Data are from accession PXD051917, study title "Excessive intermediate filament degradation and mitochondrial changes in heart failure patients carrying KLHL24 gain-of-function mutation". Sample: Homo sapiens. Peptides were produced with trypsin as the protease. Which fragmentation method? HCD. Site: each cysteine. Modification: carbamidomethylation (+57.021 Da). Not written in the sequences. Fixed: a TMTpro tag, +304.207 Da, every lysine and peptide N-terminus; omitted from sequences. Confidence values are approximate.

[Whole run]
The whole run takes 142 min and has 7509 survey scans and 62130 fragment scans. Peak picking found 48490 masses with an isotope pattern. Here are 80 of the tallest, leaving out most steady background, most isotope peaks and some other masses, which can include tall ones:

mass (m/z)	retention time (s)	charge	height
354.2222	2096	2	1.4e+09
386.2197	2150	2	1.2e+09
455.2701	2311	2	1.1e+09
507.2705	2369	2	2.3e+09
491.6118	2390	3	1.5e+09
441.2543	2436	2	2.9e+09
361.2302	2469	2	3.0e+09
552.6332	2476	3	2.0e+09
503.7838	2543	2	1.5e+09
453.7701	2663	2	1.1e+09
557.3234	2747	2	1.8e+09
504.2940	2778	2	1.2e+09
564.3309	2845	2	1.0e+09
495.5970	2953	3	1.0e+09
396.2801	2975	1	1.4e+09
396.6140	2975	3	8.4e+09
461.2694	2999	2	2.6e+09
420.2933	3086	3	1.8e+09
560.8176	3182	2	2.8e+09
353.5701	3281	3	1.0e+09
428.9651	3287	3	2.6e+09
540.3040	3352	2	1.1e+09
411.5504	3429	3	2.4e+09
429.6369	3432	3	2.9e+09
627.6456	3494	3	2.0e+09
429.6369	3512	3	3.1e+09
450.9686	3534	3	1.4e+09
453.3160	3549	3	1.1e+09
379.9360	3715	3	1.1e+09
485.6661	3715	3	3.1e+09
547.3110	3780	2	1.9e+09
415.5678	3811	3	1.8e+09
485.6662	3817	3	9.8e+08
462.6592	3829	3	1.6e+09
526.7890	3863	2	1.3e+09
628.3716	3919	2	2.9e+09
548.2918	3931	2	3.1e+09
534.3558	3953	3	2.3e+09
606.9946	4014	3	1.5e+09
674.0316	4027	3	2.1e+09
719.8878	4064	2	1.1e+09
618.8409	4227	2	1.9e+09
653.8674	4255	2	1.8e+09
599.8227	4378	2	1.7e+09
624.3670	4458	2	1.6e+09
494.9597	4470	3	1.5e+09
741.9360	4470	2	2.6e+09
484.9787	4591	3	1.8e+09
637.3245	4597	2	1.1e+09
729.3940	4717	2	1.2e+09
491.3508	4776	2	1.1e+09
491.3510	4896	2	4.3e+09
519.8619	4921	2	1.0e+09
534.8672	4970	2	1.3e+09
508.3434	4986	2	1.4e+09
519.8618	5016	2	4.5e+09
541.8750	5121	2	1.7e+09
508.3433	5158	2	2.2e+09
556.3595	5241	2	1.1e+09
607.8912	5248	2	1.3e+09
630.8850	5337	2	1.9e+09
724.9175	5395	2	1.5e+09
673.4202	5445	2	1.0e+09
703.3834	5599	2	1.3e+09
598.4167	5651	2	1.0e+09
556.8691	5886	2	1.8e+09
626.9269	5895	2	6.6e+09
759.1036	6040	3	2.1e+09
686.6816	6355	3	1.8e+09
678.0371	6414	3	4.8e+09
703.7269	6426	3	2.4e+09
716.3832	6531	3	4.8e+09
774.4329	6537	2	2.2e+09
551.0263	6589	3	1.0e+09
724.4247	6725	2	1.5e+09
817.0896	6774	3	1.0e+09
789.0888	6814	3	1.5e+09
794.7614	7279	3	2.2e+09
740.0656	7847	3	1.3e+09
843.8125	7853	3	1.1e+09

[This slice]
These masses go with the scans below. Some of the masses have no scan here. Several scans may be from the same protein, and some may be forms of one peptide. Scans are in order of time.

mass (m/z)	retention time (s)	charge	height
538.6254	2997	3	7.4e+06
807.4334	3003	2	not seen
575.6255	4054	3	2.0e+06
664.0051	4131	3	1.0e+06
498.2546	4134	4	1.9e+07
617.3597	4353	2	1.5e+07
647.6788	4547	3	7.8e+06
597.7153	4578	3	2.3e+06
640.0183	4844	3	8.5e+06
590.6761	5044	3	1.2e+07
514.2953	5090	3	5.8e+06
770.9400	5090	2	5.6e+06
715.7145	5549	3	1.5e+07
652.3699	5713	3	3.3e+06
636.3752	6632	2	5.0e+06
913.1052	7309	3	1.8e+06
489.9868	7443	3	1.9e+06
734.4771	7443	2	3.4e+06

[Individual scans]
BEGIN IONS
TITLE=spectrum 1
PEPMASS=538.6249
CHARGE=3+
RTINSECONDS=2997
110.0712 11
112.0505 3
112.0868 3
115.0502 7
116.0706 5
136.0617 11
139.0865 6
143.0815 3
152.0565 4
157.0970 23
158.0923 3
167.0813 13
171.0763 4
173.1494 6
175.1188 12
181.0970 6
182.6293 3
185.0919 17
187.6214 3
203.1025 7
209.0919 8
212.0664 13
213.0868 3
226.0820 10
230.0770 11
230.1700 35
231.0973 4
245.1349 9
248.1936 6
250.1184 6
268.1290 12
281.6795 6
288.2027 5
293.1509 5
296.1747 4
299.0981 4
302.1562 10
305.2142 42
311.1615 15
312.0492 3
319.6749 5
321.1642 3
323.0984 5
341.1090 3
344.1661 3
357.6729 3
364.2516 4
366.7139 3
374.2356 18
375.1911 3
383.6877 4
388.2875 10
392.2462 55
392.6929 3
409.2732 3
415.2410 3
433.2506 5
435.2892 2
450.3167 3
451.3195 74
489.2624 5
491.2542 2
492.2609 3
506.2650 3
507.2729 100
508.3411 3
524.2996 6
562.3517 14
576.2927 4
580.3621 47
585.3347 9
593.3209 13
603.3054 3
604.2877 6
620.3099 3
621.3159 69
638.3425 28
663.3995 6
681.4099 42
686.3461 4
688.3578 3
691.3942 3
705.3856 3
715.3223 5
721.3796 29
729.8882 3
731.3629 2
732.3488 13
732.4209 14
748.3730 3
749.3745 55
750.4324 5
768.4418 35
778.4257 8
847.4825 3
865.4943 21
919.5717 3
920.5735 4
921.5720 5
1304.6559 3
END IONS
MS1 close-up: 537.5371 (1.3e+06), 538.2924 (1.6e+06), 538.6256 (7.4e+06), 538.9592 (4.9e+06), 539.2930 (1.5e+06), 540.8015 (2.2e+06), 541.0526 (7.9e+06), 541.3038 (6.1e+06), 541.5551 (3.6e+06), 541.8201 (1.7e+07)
Suggested sequence: SDNQPSTEK
Probability: 99%
From: Nesprin-2 (SYNE2, Q8WXH0)
Assigned peaks:
- 451.32: y1
- 580.36: y2
- 681.41: y3
- 768.44: y4
- 865.49: y5
- 433.25: y5++
- 392.25: b1
- 507.27: b2
- 621.32: b3
- 749.37: b4
- 562.35: y2-H2O
- 281.68: y2-H2O++
- 663.40: y3-H2O
- 750.43: y4-H2O
- 847.48: y5-H2O
- 489.26: b2-H2O
- 603.31: b3-H2O
- 604.29: b3-NH3
- 731.36: b4-H2O
- 732.35: b4-NH3
- 364.25: a1
- 593.32: a3
- 721.38: a4
- 157.10: int(PS-CO)
- 167.08: int(PS-H2O)
- 185.09: int(PS)
- 203.10: int(TE-CO)
- 213.09: int(TE-H2O)
- 230.08: int(DN)
- 231.10: int(TE)
- 305.21: whole tag

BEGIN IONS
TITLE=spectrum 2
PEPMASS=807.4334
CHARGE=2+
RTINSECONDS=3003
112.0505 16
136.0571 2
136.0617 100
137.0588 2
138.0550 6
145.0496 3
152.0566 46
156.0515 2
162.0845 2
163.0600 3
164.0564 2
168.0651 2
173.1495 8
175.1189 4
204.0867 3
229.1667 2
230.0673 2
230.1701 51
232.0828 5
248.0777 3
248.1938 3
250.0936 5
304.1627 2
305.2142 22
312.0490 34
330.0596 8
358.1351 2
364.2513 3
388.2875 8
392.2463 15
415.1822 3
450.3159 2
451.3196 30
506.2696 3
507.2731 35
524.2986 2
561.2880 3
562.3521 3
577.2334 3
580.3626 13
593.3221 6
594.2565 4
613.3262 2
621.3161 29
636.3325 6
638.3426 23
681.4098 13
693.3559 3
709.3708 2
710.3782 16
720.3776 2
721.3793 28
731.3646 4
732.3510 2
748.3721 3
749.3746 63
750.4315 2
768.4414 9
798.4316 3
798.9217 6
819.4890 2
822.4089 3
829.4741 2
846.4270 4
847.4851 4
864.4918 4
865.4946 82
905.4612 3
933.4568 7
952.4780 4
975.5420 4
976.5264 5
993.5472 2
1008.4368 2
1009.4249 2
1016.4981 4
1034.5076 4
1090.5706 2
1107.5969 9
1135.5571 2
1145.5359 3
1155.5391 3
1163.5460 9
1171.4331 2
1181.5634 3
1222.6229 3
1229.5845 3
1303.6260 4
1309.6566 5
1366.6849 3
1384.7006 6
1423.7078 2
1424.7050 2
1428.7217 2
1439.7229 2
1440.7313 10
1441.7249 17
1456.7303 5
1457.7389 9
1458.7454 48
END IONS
The same neutral mass as scan 1, at another charge and at about the same time. The peaks in common include scan 1's b2, b3, b4, y1, y2, y3, y4 and y5.
Suggested sequence: SDNQPSTEK
Probability: 99%
From: Nesprin-2 (SYNE2, Q8WXH0)
Assigned peaks:
- 451.32: y1
- 580.36: y2
- 681.41: y3
- 768.44: y4
- 865.49: y5
- 993.55: y6
- 1107.60: y7
- 1222.62: y8
- 392.25: b1
- 507.27: b2
- 621.32: b3
- 749.37: b4
- 846.43: b5
- 933.46: b6
- 1034.51: b7
- 1163.55: b8
- 562.35: y2-H2O
- 750.43: y4-H2O
- 847.49: y5-H2O
- 975.54: y6-H2O
- 976.53: y6-NH3
- 1090.57: y7-NH3
- 731.36: b4-H2O
- 732.35: b4-NH3
- 1016.50: b7-H2O
- 1145.54: b8-H2O
- 364.25: a1
- 593.32: a3
- 721.38: a4
- 905.46: a6
- 1135.56: a8
- 798.43: prec-H2O++
- 798.92: prec-NH3++
- 358.14: int(DNQ)
- 415.18: int(PSTE)
- 305.21: whole tag

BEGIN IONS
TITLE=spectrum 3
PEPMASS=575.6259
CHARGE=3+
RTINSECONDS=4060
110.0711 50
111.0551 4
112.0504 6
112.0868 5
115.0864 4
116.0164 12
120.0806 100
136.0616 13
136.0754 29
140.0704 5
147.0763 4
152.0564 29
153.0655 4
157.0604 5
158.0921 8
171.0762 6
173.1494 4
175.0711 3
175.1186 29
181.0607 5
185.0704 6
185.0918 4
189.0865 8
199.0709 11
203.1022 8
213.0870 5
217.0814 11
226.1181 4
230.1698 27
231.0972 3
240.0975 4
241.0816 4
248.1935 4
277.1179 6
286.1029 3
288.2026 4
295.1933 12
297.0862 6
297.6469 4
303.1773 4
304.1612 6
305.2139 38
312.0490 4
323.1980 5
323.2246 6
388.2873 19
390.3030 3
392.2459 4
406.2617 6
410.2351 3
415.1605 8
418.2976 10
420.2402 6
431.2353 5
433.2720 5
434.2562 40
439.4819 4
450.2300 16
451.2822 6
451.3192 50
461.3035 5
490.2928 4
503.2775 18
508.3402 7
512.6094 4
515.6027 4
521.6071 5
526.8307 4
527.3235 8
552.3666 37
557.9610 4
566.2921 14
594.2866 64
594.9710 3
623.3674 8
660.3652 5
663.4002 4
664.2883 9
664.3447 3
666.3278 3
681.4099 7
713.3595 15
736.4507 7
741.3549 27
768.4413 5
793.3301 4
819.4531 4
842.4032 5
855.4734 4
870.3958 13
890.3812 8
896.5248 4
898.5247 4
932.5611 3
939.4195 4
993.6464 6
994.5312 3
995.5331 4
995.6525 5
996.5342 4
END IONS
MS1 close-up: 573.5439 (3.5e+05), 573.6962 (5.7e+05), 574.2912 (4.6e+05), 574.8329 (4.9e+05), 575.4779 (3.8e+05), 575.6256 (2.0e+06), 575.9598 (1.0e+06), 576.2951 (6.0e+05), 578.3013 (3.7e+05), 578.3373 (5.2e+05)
Suggested sequence: ECFESSETK
Probability: 99%
From: Nesprin-2 (SYNE2, Q8WXH0)
Assigned peaks:
- 451.32: y1
- 552.37: y2
- 681.41: y3
- 768.44: y4
- 855.47: y5
- 566.29: y7++
- 434.26: b1
- 594.29: b2
- 741.35: b3
- 870.40: b4
- 663.40: y3-H2O
- 939.42: b5-H2O
- 406.26: a1
- 713.36: a3
- 842.40: a4
- 120.08: Imm-F
- 305.21: whole tag

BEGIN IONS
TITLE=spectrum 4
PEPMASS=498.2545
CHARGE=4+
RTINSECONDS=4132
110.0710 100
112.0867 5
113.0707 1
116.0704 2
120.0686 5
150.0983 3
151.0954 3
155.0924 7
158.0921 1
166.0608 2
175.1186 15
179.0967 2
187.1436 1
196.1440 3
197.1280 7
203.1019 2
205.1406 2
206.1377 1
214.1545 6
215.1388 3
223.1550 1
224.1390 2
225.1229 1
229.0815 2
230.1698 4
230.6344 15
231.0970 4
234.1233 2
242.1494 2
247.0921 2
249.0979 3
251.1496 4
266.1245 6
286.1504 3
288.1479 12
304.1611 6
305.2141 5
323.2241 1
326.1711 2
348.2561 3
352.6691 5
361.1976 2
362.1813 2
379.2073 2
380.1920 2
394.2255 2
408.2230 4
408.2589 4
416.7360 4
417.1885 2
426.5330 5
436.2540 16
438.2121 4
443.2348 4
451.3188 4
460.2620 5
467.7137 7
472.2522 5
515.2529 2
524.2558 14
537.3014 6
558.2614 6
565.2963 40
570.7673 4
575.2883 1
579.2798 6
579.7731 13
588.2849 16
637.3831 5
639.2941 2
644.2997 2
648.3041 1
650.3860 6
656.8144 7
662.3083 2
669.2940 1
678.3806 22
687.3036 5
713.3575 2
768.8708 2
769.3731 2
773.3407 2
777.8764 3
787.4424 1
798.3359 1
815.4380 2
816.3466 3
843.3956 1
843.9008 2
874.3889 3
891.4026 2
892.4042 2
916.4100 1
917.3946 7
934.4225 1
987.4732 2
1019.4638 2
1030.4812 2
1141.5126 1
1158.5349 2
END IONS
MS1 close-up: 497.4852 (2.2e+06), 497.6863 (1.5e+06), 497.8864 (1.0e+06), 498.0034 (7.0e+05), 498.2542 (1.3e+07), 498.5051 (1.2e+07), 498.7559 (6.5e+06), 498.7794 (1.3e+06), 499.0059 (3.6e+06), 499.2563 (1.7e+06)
Suggested sequence: MELHQLTEEDRER
Probability: 99%
From: Nesprin-2 (SYNE2, Q8WXH0)
Assigned peaks:
- 175.12: y1
- 304.16: y2
- 460.26: y3
- 230.63: y3++
- 575.29: y4
- 288.15: y4++
- 352.67: y5++
- 417.19: y6++
- 934.42: y7
- 467.71: y7++
- 524.26: y8++
- 588.28: y9++
- 656.81: y10++
- 438.21: y10+++
- 713.36: y11++
- 777.88: y12++
- 436.25: b1
- 565.30: b2
- 678.38: b3
- 815.44: b4
- 408.22: b4++
- 472.25: b5++
- 158.09: y1-NH3
- 286.15: y2-H2O
- 443.23: y3-NH3
- 558.26: y4-NH3
- 687.30: y5-NH3
- 816.35: y6-NH3
- 916.41: y7-H2O
- 917.39: y7-NH3
- 1030.48: y8-NH3
- 515.25: y8-H2O++
- 1158.53: y9-NH3
- 579.28: y9-H2O++
- 579.77: y9-NH3++
- 648.30: y10-NH3++
- 768.87: y12-H2O++
- 408.26: a1
- 537.30: a2
- 650.39: a3
- 787.44: a4
- 187.14: int(LT-CO)
- 197.13: int(LT-H2O)
- 203.10: int(TE-CO)
- 214.15: int(QL-CO)
- 215.14: int(LT)
- 223.16: int(LH-CO)
- 231.10: int(TE)
- 242.15: int(QL)
- 251.15: int(LH)
- 266.12: int(HQ)
- 362.18: int(ELH-H2O)
- 379.21: int(LHQ)
- 380.19: int(ELH)
- 110.07: Imm-H
- 112.09: Imm-R-NH3
- 305.21: whole tag
- 769.37: y12-H2O++ isotope

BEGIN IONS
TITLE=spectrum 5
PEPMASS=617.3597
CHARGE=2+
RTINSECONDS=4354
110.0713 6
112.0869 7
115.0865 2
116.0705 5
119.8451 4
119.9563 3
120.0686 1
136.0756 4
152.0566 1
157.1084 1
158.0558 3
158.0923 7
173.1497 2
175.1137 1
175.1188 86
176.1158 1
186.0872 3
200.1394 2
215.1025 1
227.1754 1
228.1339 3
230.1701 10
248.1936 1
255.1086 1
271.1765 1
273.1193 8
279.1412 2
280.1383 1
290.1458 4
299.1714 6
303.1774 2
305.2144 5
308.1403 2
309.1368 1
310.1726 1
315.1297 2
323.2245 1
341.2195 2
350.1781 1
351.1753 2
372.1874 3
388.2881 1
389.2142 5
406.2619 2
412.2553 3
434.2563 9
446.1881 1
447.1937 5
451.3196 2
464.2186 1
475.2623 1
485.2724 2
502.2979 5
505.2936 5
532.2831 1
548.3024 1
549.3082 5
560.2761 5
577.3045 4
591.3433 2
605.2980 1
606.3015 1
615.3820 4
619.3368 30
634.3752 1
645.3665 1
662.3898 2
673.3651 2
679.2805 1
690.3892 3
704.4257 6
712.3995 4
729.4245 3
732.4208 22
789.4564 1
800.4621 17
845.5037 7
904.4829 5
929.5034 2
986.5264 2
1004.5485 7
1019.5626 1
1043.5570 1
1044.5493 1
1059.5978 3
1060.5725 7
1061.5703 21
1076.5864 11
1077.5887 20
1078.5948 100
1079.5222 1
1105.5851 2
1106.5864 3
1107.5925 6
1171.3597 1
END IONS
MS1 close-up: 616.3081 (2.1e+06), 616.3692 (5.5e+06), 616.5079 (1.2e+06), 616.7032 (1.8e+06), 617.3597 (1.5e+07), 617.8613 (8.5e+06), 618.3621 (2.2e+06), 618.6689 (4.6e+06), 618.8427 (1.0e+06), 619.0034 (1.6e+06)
Suggested sequence: EANIIVDR
Probability: 99%
From: Nesprin-2 (SYNE2, Q8WXH0)
Assigned peaks:
- 175.12: y1
- 290.15: y2
- 389.21: y3
- 502.30: y4
- 615.38: y5
- 729.42: y6
- 800.46: y7
- 434.26: b1
- 505.29: b2
- 619.34: b3
- 732.42: b4
- 845.50: b5
- 1059.60: b7
- 157.11: y1-H2O
- 158.09: y1-NH3
- 273.12: y2-NH3
- 372.19: y3-NH3
- 485.27: y4-NH3
- 712.40: y6-NH3
- 406.26: a1
- 591.34: a3
- 704.43: a4
- 186.09: int(AN)
- 200.14: int(NI-CO)
- 215.10: int(VD)
- 227.18: int(II)
- 228.13: int(NI)
- 299.17: int(ANI)
- 341.22: int(NII)
- 412.26: int(ANII)
- 112.09: Imm-R-NH3
- 305.21: whole tag

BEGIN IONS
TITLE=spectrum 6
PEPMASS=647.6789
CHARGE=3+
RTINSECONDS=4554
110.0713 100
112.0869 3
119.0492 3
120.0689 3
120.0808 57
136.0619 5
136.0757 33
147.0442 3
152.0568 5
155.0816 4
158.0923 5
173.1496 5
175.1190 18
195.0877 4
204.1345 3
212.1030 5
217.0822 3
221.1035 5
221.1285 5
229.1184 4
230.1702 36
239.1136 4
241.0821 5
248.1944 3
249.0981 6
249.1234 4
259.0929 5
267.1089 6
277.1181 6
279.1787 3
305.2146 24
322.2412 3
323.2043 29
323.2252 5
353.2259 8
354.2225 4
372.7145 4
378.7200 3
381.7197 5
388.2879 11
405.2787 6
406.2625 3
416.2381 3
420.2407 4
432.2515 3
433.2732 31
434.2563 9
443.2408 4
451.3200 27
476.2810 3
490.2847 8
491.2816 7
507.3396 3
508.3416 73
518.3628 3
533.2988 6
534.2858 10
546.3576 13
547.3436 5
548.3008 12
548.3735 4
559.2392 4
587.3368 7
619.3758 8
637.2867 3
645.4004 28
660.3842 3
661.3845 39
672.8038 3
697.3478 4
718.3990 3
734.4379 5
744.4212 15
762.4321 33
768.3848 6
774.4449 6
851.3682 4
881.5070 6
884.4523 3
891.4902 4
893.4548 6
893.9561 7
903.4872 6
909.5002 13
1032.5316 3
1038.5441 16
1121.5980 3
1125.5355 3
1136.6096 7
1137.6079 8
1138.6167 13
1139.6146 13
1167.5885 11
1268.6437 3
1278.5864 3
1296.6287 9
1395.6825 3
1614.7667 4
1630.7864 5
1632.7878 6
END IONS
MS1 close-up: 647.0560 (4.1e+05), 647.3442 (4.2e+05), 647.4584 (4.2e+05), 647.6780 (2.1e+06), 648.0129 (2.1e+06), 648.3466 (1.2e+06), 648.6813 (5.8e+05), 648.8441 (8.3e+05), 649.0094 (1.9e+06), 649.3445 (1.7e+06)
Suggested sequence: QLDTFEEEHGK
Probability: 99%
From: Nesprin-2 (SYNE2, Q8WXH0)
Assigned peaks:
- 451.32: y1
- 508.34: y2
- 645.40: y3
- 323.20: y3++
- 774.44: y4
- 903.49: y5
- 1032.53: y6
- 1395.68: y9
- 433.27: b1
- 546.36: b2
- 661.38: b3
- 762.43: b4
- 909.50: b5
- 1038.54: b6
- 1167.59: b7
- 1296.63: b8
- 378.72: y4-H2O++
- 443.24: y5-H2O++
- 744.42: b4-H2O
- 891.49: b5-H2O
- 405.28: a1
- 518.36: a2
- 734.44: a4
- 881.51: a5
- 195.09: int(HG)
- 217.08: int(DT)
- 221.13: int(TF-CO)
- 229.12: int(LD)
- 239.11: int(EH-CO)
- 241.08: int(EE-H2O)
- 249.10: int(EH-H2O)
- 249.12: int(TF)
- 259.09: int(EE)
- 267.11: int(EH)
- 277.12: int(FE)
- 110.07: Imm-H
- 120.08: Imm-F
- 305.21: whole tag

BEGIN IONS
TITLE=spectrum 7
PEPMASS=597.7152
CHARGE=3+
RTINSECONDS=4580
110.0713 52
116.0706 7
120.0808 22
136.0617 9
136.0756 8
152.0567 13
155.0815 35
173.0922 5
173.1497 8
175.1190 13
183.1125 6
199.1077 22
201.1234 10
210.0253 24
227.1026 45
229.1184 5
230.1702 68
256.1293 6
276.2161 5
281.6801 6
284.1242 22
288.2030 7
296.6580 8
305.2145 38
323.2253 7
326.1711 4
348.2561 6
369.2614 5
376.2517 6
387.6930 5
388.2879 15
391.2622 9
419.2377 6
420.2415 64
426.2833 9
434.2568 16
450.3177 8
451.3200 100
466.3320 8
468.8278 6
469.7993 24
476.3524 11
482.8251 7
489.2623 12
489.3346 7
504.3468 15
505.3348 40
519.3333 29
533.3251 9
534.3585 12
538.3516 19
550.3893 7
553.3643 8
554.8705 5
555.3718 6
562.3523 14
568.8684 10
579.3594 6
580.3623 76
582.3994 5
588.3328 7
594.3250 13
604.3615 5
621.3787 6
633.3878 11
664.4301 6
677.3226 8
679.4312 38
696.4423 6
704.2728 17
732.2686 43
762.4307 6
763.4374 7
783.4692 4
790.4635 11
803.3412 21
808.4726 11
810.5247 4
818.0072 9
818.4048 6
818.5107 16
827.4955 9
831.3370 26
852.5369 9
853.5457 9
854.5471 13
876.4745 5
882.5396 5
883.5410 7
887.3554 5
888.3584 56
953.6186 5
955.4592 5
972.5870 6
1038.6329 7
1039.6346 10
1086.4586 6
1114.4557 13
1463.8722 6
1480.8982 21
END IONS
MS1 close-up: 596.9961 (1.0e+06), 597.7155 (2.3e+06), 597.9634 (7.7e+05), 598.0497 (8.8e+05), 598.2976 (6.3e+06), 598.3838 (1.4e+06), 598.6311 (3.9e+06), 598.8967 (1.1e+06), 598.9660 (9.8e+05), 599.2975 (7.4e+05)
Suggested sequence: KNIYNVK
Probability: 90%
From: Nesprin-2 (SYNE2, Q8WXH0)
Assigned peaks:
- 451.32: y1
- 550.39: y2
- 664.43: y3
- 827.50: y4
- 369.26: b1++
- 426.28: b2++
- 482.83: b3++
- 621.38: b5++
- 136.08: Imm-Y
- 305.21: whole tag

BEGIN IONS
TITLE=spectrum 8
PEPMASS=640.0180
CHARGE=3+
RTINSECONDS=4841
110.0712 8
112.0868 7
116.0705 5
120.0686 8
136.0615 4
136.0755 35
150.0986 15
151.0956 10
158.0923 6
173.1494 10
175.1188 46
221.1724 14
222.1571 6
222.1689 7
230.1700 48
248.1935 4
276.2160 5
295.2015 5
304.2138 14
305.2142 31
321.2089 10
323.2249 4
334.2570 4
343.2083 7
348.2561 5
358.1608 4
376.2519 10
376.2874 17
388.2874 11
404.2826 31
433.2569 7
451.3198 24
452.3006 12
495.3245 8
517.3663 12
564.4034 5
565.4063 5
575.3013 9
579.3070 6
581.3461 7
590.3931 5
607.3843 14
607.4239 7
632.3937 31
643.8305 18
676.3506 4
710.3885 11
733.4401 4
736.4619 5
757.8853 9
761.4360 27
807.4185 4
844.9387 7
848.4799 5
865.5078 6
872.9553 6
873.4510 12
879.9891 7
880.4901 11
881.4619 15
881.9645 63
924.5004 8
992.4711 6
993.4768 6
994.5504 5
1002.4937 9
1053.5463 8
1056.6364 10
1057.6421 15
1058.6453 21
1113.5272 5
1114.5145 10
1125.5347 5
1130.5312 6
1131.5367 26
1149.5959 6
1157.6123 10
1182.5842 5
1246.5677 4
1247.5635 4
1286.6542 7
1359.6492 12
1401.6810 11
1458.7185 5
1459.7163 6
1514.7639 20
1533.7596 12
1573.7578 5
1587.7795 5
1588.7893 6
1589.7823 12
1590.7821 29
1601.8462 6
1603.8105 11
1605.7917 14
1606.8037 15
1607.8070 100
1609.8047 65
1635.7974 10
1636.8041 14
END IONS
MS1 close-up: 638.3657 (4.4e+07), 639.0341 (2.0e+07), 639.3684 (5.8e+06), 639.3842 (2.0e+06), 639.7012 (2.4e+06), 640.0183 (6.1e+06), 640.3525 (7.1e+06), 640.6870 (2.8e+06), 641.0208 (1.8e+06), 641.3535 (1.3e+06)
Suggested sequence: VLDEYEEEKR
Probability: 99%
From: Nesprin-2 (SYNE2, Q8WXH0)
Assigned peaks:
- 175.12: y1
- 607.42: y2
- 304.21: y2++
- 736.46: y3
- 865.51: y4
- 433.26: y4++
- 994.55: y5
- 1157.61: y6
- 579.31: y6++
- 1286.65: y7
- 643.83: y7++
- 1401.68: y8
- 1514.76: y9
- 757.89: y9++
- 404.28: b1
- 517.37: b2
- 632.39: b3
- 761.44: b4
- 924.50: b5
- 1053.55: b6
- 1182.58: b7
- 158.09: y1-NH3
- 590.39: y2-NH3
- 848.48: y4-NH3
- 376.29: a1
- 733.44: a4
- 358.16: int(LDE)
- 112.09: Imm-R-NH3
- 136.08: Imm-Y
- 305.21: whole tag

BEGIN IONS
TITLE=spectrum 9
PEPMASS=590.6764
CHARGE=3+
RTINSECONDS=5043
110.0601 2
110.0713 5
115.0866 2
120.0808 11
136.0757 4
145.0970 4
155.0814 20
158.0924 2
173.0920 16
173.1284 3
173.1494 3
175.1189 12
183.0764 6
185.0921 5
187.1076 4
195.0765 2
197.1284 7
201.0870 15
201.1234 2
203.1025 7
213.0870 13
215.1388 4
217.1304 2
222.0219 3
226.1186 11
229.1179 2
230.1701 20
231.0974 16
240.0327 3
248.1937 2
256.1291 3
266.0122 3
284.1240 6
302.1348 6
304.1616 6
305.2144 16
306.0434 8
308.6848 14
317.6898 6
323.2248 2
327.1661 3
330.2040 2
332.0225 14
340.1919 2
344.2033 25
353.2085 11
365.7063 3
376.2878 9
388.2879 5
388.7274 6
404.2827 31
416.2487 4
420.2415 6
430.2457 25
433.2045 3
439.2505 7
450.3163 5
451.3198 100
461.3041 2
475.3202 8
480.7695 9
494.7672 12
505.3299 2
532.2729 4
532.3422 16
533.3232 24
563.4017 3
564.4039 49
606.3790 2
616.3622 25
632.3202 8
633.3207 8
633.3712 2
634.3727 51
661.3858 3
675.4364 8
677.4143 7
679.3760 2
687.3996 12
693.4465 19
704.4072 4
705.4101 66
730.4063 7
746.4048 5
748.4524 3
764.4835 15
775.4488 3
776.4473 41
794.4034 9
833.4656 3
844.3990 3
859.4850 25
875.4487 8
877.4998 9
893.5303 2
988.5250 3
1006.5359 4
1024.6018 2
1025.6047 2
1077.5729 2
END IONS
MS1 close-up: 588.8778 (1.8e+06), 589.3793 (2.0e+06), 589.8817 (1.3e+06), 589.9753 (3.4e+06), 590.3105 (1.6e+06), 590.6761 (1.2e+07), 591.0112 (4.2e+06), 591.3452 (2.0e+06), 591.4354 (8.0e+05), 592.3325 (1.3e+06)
Suggested sequence: VETAATEAELK
Probability: 99%
From: Nesprin-2 (SYNE2, Q8WXH0)
Assigned peaks:
- 451.32: y1
- 564.40: y2
- 693.45: y3
- 764.48: y4
- 893.53: y5
- 404.28: b1
- 533.32: b2
- 634.37: b3
- 705.41: b4
- 776.45: b5
- 877.50: b6
- 1006.54: b7
- 1077.57: b8
- 675.44: y3-H2O
- 616.36: b3-H2O
- 687.40: b4-H2O
- 859.49: b6-H2O
- 988.53: b7-H2O
- 376.29: a1
- 505.33: a2
- 606.38: a3
- 677.41: a4
- 748.45: a5
- 145.10: int(TA-CO)
- 155.08: int(TA-H2O)
- 173.09: int(TA)
- 183.08: int(EA-H2O)
- 201.09: int(EA)
- 203.10: int(ET-CO)
- 213.09: int(ET-H2O)
- 231.10: int(ET)
- 284.12: int(ETA-H2O)
- 302.13: int(ETA)
- 305.21: whole tag
Probably co-isolated: VAGM(+15.99)DVELTVEER, charge 3, m/z 589.98; its peaks: y1 175.12, y2 304.16, y3 433.20, b2 475.32, y4 532.27, b3 532.34, y5 633.32, b4 679.38, y6 746.40, b5 794.40, y7 875.45

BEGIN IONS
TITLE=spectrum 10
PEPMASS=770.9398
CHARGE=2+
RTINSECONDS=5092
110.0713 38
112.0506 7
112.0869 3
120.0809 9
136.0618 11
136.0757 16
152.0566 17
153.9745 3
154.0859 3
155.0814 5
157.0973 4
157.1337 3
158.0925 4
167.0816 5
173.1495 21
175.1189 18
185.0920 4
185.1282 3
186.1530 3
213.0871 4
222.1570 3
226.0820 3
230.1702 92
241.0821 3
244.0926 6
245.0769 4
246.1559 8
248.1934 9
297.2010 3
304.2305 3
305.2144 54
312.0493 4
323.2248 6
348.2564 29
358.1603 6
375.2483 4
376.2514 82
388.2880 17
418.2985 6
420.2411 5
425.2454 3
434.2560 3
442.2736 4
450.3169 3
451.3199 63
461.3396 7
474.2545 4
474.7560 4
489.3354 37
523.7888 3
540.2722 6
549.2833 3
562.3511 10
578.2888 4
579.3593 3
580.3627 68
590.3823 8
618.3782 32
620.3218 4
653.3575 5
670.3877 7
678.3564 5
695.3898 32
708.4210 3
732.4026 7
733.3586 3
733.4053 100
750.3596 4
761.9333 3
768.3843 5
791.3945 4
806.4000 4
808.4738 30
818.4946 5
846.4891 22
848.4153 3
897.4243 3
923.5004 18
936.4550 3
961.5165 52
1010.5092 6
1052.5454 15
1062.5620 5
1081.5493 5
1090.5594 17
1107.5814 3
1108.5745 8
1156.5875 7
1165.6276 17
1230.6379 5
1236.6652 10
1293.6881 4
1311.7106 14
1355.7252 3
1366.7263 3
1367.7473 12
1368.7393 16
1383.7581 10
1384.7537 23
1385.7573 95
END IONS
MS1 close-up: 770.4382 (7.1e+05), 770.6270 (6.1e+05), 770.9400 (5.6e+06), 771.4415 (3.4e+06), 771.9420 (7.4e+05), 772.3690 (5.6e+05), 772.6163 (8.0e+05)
Suggested sequence: ALEDIDEK
Probability: 99%
From: Nesprin-2 (SYNE2, Q8WXH0)
Assigned peaks:
- 451.32: y1
- 580.36: y2
- 695.39: y3
- 808.47: y4
- 923.50: y5
- 1052.55: y6
- 1165.63: y7
- 376.25: b1
- 489.34: b2
- 618.38: b3
- 733.41: b4
- 846.49: b5
- 961.52: b6
- 1090.56: b7
- 562.35: y2-H2O
- 678.36: y3-NH3
- 348.26: a1
- 461.34: a2
- 590.38: a3
- 818.49: a5
- 1062.56: a7
- 761.93: prec-H2O++
- 245.08: int(ED)
- 358.16: int(LED)
- 305.21: whole tag

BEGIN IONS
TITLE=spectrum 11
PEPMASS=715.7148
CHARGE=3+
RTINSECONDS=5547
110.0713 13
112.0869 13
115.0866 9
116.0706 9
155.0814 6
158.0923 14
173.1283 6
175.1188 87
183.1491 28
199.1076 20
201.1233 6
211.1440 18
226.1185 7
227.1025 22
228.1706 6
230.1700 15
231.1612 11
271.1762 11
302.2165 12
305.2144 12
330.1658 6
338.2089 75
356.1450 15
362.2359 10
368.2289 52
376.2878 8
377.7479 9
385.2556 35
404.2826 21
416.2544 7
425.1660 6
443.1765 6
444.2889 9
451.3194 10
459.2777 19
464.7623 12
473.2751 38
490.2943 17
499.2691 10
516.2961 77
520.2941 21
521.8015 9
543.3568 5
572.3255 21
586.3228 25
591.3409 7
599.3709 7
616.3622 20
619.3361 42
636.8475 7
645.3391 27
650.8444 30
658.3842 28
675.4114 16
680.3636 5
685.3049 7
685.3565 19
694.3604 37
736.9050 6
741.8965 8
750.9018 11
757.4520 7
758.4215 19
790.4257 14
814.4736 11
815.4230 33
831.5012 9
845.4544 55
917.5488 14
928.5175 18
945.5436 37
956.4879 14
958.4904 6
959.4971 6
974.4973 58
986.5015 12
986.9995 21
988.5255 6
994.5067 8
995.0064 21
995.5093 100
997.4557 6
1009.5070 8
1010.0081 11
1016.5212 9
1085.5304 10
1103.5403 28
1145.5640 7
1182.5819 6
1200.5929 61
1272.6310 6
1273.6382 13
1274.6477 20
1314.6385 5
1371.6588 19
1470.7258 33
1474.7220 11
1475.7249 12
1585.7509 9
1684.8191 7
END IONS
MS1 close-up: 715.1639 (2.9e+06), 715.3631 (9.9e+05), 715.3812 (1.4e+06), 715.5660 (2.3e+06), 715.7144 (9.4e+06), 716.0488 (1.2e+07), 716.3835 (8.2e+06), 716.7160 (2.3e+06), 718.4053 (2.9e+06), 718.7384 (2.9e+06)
Suggested sequence: RVDVGNPEESLEMPLR
Probability: 99%
From: Nesprin-2 (SYNE2, Q8WXH0)
Assigned peaks:
- 175.12: y1
- 385.26: y3
- 516.30: y4
- 645.34: y5
- 758.42: y6
- 845.45: y7
- 974.50: y8
- 1103.54: y9
- 1200.59: y10
- 1314.64: y11
- 1371.66: y12
- 1470.73: y13
- 1585.75: y14
- 1684.82: y15
- 231.16: b1++
- 675.41: b3
- 338.21: b3++
- 831.50: b5
- 416.25: b5++
- 945.54: b6
- 473.28: b6++
- 521.80: b7++
- 586.32: b8++
- 650.84: b9++
- 694.36: b10++
- 750.90: b11++
- 815.42: b12++
- 158.09: y1-NH3
- 271.18: y2-NH3
- 368.23: y3-NH3
- 499.27: y4-NH3
- 956.49: y8-H2O
- 1085.53: y9-H2O
- 1182.58: y10-H2O
- 543.36: b2-NH3
- 658.38: b3-NH3
- 757.45: b4-NH3
- 814.47: b5-NH3
- 928.52: b6-NH3
- 464.76: b6-NH3++
- 685.36: b10-H2O++
- 741.90: b11-H2O++
- 917.55: a6
- 173.13: int(SL-CO)
- 183.15: int(PL-CO)
- 199.11: int(PE-CO)
- 201.12: int(SL)
- 211.14: int(PL)
- 227.10: int(PE)
- 330.17: int(ESL)
- 356.15: int(PEE)
- 443.18: int(PEES)
- 685.30: int(PEESLE)
- 112.09: Imm-R-NH3
- 305.21: whole tag

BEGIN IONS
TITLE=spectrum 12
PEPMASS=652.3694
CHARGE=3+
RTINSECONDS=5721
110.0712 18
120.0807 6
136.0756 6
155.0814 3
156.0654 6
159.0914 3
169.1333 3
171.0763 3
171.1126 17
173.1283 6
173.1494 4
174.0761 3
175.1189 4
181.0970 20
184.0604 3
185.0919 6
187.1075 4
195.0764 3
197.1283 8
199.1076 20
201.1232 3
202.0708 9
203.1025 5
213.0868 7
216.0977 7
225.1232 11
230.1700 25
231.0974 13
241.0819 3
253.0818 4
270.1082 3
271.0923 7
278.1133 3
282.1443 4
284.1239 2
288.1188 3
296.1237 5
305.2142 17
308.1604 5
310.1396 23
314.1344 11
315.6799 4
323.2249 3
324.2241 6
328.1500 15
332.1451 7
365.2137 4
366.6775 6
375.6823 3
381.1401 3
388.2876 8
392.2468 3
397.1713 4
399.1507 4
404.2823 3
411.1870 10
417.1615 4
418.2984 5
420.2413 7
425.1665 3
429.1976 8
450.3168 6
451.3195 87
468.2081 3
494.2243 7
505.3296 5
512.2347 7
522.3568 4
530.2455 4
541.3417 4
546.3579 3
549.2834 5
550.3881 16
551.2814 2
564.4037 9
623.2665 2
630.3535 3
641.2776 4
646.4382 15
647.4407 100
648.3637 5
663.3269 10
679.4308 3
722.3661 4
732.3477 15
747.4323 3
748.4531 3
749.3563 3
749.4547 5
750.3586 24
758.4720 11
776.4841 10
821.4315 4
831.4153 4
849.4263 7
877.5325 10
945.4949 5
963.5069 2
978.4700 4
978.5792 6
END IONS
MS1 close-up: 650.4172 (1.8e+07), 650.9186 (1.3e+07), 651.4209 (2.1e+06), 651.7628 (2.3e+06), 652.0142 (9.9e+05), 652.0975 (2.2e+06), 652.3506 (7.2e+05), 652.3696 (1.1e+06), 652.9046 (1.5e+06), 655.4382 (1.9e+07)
Suggested sequence: QQSVESLAEEVK
Probability: 90%
From: Nesprin-2 (SYNE2, Q8WXH0)
Assigned peaks:
- 451.32: y1
- 550.39: y2
- 679.43: y3
- 648.36: b3
- 747.43: b4
- 963.51: b6
- 630.35: b3-H2O
- 945.49: b6-H2O
- 305.21: whole tag

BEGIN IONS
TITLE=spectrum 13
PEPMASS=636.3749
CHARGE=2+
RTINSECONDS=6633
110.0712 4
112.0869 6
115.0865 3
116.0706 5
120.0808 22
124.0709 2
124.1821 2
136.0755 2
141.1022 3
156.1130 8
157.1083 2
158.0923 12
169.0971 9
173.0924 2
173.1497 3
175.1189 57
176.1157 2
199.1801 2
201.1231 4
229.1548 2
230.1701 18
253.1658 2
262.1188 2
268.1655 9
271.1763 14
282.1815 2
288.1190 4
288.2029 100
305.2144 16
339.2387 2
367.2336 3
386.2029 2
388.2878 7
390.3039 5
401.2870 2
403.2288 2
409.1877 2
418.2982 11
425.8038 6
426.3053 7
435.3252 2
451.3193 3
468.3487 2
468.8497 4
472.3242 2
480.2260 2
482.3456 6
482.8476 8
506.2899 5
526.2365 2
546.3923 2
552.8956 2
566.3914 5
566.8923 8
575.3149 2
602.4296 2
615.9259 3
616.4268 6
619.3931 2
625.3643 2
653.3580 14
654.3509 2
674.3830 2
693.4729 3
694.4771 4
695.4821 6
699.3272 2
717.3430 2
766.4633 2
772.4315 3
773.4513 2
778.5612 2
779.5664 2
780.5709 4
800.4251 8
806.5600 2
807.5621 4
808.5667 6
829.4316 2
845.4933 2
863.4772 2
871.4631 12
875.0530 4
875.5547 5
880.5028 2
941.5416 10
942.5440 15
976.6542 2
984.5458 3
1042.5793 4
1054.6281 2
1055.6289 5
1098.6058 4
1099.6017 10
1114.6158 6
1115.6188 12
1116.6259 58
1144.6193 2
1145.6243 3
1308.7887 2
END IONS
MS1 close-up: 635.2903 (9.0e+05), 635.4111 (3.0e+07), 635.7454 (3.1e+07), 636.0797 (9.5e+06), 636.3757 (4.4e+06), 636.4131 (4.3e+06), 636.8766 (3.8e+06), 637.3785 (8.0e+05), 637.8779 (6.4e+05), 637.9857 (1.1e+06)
Suggested sequence: SNFFAIIR
Probability: 99%
From: Nesprin-2 (SYNE2, Q8WXH0)
Assigned peaks:
- 175.12: y1
- 288.20: y2
- 401.29: y3
- 472.32: y4
- 619.39: y5
- 766.46: y6
- 880.50: y7
- 506.29: b2
- 653.36: b3
- 800.43: b4
- 871.46: b5
- 984.55: b6
- 157.11: y1-H2O
- 158.09: y1-NH3
- 271.18: y2-NH3
- 863.48: y7-NH3
- 625.36: a3
- 772.43: a4
- 409.19: int(NFF)
- 480.23: int(NFFA)
- 112.09: Imm-R-NH3
- 120.08: Imm-F
- 305.21: whole tag
Probably co-isolated: LKLPAVVTADLR, charge 3, m/z 635.41; its peaks: y3 403.23, y5 575.31, y6 674.38, y7 773.45, y9 941.54, y10 1054.63

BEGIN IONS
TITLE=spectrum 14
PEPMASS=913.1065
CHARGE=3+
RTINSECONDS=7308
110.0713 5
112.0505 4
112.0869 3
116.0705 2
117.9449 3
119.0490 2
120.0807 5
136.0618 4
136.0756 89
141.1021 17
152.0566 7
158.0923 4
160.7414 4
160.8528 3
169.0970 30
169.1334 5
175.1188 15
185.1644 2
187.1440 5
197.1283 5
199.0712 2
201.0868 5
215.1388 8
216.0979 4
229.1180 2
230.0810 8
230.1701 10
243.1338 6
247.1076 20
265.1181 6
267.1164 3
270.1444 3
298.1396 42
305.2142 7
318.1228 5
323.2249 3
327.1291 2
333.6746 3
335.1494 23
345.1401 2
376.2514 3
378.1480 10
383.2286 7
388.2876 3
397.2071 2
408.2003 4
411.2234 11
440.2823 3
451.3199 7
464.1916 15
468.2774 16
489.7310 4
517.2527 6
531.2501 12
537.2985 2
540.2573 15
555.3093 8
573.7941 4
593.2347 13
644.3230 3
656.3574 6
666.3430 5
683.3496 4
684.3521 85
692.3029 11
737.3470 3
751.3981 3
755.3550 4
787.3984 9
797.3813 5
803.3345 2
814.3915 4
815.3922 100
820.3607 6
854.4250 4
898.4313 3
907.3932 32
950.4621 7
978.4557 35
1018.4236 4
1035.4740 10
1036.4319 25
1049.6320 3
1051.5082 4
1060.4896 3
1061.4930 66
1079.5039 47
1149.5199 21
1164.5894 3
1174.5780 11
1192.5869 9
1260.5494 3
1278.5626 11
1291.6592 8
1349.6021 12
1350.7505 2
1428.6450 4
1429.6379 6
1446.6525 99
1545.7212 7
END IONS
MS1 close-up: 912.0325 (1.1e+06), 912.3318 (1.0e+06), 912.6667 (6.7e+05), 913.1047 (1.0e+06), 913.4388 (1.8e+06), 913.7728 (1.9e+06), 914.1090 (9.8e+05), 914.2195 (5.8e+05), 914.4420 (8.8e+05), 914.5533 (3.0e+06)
Suggested sequence: YSEMYTIVPAEIESQVEECR
Probability: 99%
From: Nesprin-2 (SYNE2, Q8WXH0)
Assigned peaks:
- 175.12: y1
- 335.15: y2
- 464.19: y3
- 593.23: y4
- 692.30: y5
- 820.36: y6
- 907.39: y7
- 1036.43: y8
- 1149.52: y9
- 1278.56: y10
- 1349.60: y11
- 1446.65: y12
- 1545.72: y13
- 468.28: b1
- 555.31: b2
- 684.35: b3
- 815.39: b4
- 978.46: b5
- 1079.50: b6
- 1192.59: b7
- 1291.66: b8
- 158.09: y1-NH3
- 318.12: y2-NH3
- 803.33: y6-NH3
- 1018.42: y8-H2O
- 1260.55: y10-H2O
- 1428.65: y12-H2O
- 1429.64: y12-NH3
- 537.30: b2-H2O
- 666.34: b3-H2O
- 797.38: b4-H2O
- 1061.49: b6-H2O
- 1174.58: b7-H2O
- 440.28: a1
- 656.36: a3
- 787.40: a4
- 950.46: a5
- 1051.51: a6
- 1164.59: a7
- 141.10: int(PA-CO)
- 169.10: int(PA)
- 169.13: int(VP-CO)
- 187.14: int(TI-CO)
- 197.13: int(VP)
- 201.09: int(AE)
- 215.14: int(TI)
- 216.10: int(SQ)
- 229.12: int(VE)
- 243.13: int(EI)
- 247.11: int(YT-H2O)
- 265.12: int(YT)
- 298.14: int(PAE)
- 327.13: int(ESQ-H2O)
- 345.14: int(ESQ)
- 397.21: int(VPAE)
- 411.22: int(PAEI)
- 112.09: Imm-R-NH3
- 136.08: Imm-Y
- 305.21: whole tag

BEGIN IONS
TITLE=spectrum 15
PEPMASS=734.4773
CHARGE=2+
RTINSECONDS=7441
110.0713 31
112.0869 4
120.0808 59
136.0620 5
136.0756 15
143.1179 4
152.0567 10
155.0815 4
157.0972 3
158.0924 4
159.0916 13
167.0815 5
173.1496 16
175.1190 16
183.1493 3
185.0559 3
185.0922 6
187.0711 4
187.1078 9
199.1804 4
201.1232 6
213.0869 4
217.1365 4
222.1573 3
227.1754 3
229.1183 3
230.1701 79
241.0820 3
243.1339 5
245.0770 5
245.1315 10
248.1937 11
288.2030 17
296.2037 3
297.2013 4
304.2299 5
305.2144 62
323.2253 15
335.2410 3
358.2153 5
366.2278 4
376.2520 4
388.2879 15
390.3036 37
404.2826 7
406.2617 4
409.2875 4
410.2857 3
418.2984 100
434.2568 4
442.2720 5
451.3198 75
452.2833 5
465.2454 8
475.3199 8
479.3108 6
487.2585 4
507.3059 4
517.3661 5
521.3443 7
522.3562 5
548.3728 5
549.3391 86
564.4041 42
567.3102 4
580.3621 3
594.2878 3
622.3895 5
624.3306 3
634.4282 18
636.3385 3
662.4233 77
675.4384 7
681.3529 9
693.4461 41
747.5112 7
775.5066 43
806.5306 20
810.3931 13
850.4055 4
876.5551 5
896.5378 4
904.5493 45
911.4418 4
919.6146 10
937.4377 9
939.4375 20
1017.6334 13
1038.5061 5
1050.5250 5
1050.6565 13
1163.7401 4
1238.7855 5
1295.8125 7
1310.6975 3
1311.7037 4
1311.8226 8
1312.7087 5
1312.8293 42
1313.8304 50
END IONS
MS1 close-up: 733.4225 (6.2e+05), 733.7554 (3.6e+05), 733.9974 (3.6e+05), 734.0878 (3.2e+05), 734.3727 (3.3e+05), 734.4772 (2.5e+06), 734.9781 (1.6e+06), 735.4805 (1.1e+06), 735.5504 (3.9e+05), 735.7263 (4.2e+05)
Suggested sequence: LMLIELK
Probability: 99%
From: Nesprin-2 (SYNE2, Q8WXH0)
Assigned peaks:
- 451.32: y1
- 564.40: y2
- 693.45: y3
- 806.53: y4
- 919.61: y5
- 1050.66: y6
- 418.30: b1
- 549.34: b2
- 662.42: b3
- 775.51: b4
- 904.55: b5
- 1017.63: b6
- 675.44: y3-H2O
- 390.30: a1
- 521.34: a2
- 634.43: a3
- 747.51: a4
- 876.56: a5
- 199.18: int(LI-CO)
- 217.14: int(ML-CO)
- 227.18: int(LI)
- 243.13: int(IE)
- 245.13: int(ML)
- 358.22: int(MLI)
- 487.26: int(MLIE)
- 305.21: whole tag

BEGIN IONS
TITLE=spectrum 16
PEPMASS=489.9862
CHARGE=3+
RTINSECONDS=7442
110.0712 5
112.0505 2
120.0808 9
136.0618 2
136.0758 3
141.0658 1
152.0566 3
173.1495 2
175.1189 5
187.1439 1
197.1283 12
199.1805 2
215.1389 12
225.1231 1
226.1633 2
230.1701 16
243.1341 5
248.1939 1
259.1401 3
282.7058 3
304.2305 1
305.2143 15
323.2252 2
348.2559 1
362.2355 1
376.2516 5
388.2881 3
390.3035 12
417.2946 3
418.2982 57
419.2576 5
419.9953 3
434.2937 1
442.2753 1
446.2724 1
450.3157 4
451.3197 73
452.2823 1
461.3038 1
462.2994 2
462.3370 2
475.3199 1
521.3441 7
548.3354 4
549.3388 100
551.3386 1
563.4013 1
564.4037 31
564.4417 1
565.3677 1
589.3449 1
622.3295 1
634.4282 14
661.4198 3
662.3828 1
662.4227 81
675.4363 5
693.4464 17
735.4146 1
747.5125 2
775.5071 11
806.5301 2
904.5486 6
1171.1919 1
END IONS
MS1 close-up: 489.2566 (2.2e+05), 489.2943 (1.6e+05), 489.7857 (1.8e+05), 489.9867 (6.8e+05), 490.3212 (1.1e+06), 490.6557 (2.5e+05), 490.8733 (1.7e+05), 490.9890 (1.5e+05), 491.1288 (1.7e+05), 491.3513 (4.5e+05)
Same neutral mass as scan 15, at another charge and at about the same time. The peaks in common include scan 15's b2, b3, b4, b5, y1, y2, y3 and y4.
Suggested sequence: LMLIELK
Probability: 99%
From: Nesprin-2 (SYNE2, Q8WXH0)
Assigned peaks:
- 451.32: y1
- 226.16: y1++
- 564.40: y2
- 282.71: y2++
- 693.45: y3
- 806.53: y4
- 418.30: b1
- 549.34: b2
- 662.42: b3
- 775.51: b4
- 904.55: b5
- 434.29: y1-NH3
- 675.44: y3-H2O
- 390.30: a1
- 521.34: a2
- 634.43: a3
- 747.51: a4
- 215.14: int(IE-CO)
- 225.12: int(IE-H2O)
- 243.13: int(IE)
- 305.21: whole tag

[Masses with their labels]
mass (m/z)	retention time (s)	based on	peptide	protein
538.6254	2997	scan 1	SDNQPSTEK	SYNE2
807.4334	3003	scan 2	SDNQPSTEK	SYNE2
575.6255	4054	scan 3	ECFESSETK	SYNE2
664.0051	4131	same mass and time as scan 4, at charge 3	MELHQLTEEDRER	SYNE2
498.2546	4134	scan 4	MELHQLTEEDRER	SYNE2
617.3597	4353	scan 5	EANIIVDR	SYNE2
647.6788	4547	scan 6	QLDTFEEEHGK	SYNE2
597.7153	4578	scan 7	KNIYNVK	SYNE2
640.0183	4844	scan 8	VLDEYEEEKR	SYNE2
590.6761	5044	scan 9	VETAATEAELK	SYNE2
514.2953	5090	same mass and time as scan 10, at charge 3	ALEDIDEK	SYNE2
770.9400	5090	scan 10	ALEDIDEK	SYNE2
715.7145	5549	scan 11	RVDVGNPEESLEMPLR	SYNE2
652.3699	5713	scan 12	QQSVESLAEEVK	SYNE2
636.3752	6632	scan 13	SNFFAIIR	SYNE2
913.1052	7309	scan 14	YSEMYTIVPAEIESQVEECR	SYNE2
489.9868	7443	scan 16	LMLIELK	SYNE2
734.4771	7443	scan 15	LMLIELK	SYNE2

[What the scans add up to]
- Scans 1, 2, 3, 4, 5, 6, 7, 8, 9, 10, 11, 12, 13, 14, 15 and 16: 14 peptides of Nesprin-2 (SYNE2, Q8WXH0). These scans cover residues 572-578, 1073-1081, 1476-1485, 1619-1626, 1669-1681, 1860-1868, 2156-2162, 2779-2790, 2837-2844, 2861-2871, 3037-3047, 3283-3298, 3646-3665 and 3667-3674 of its 6885 residues.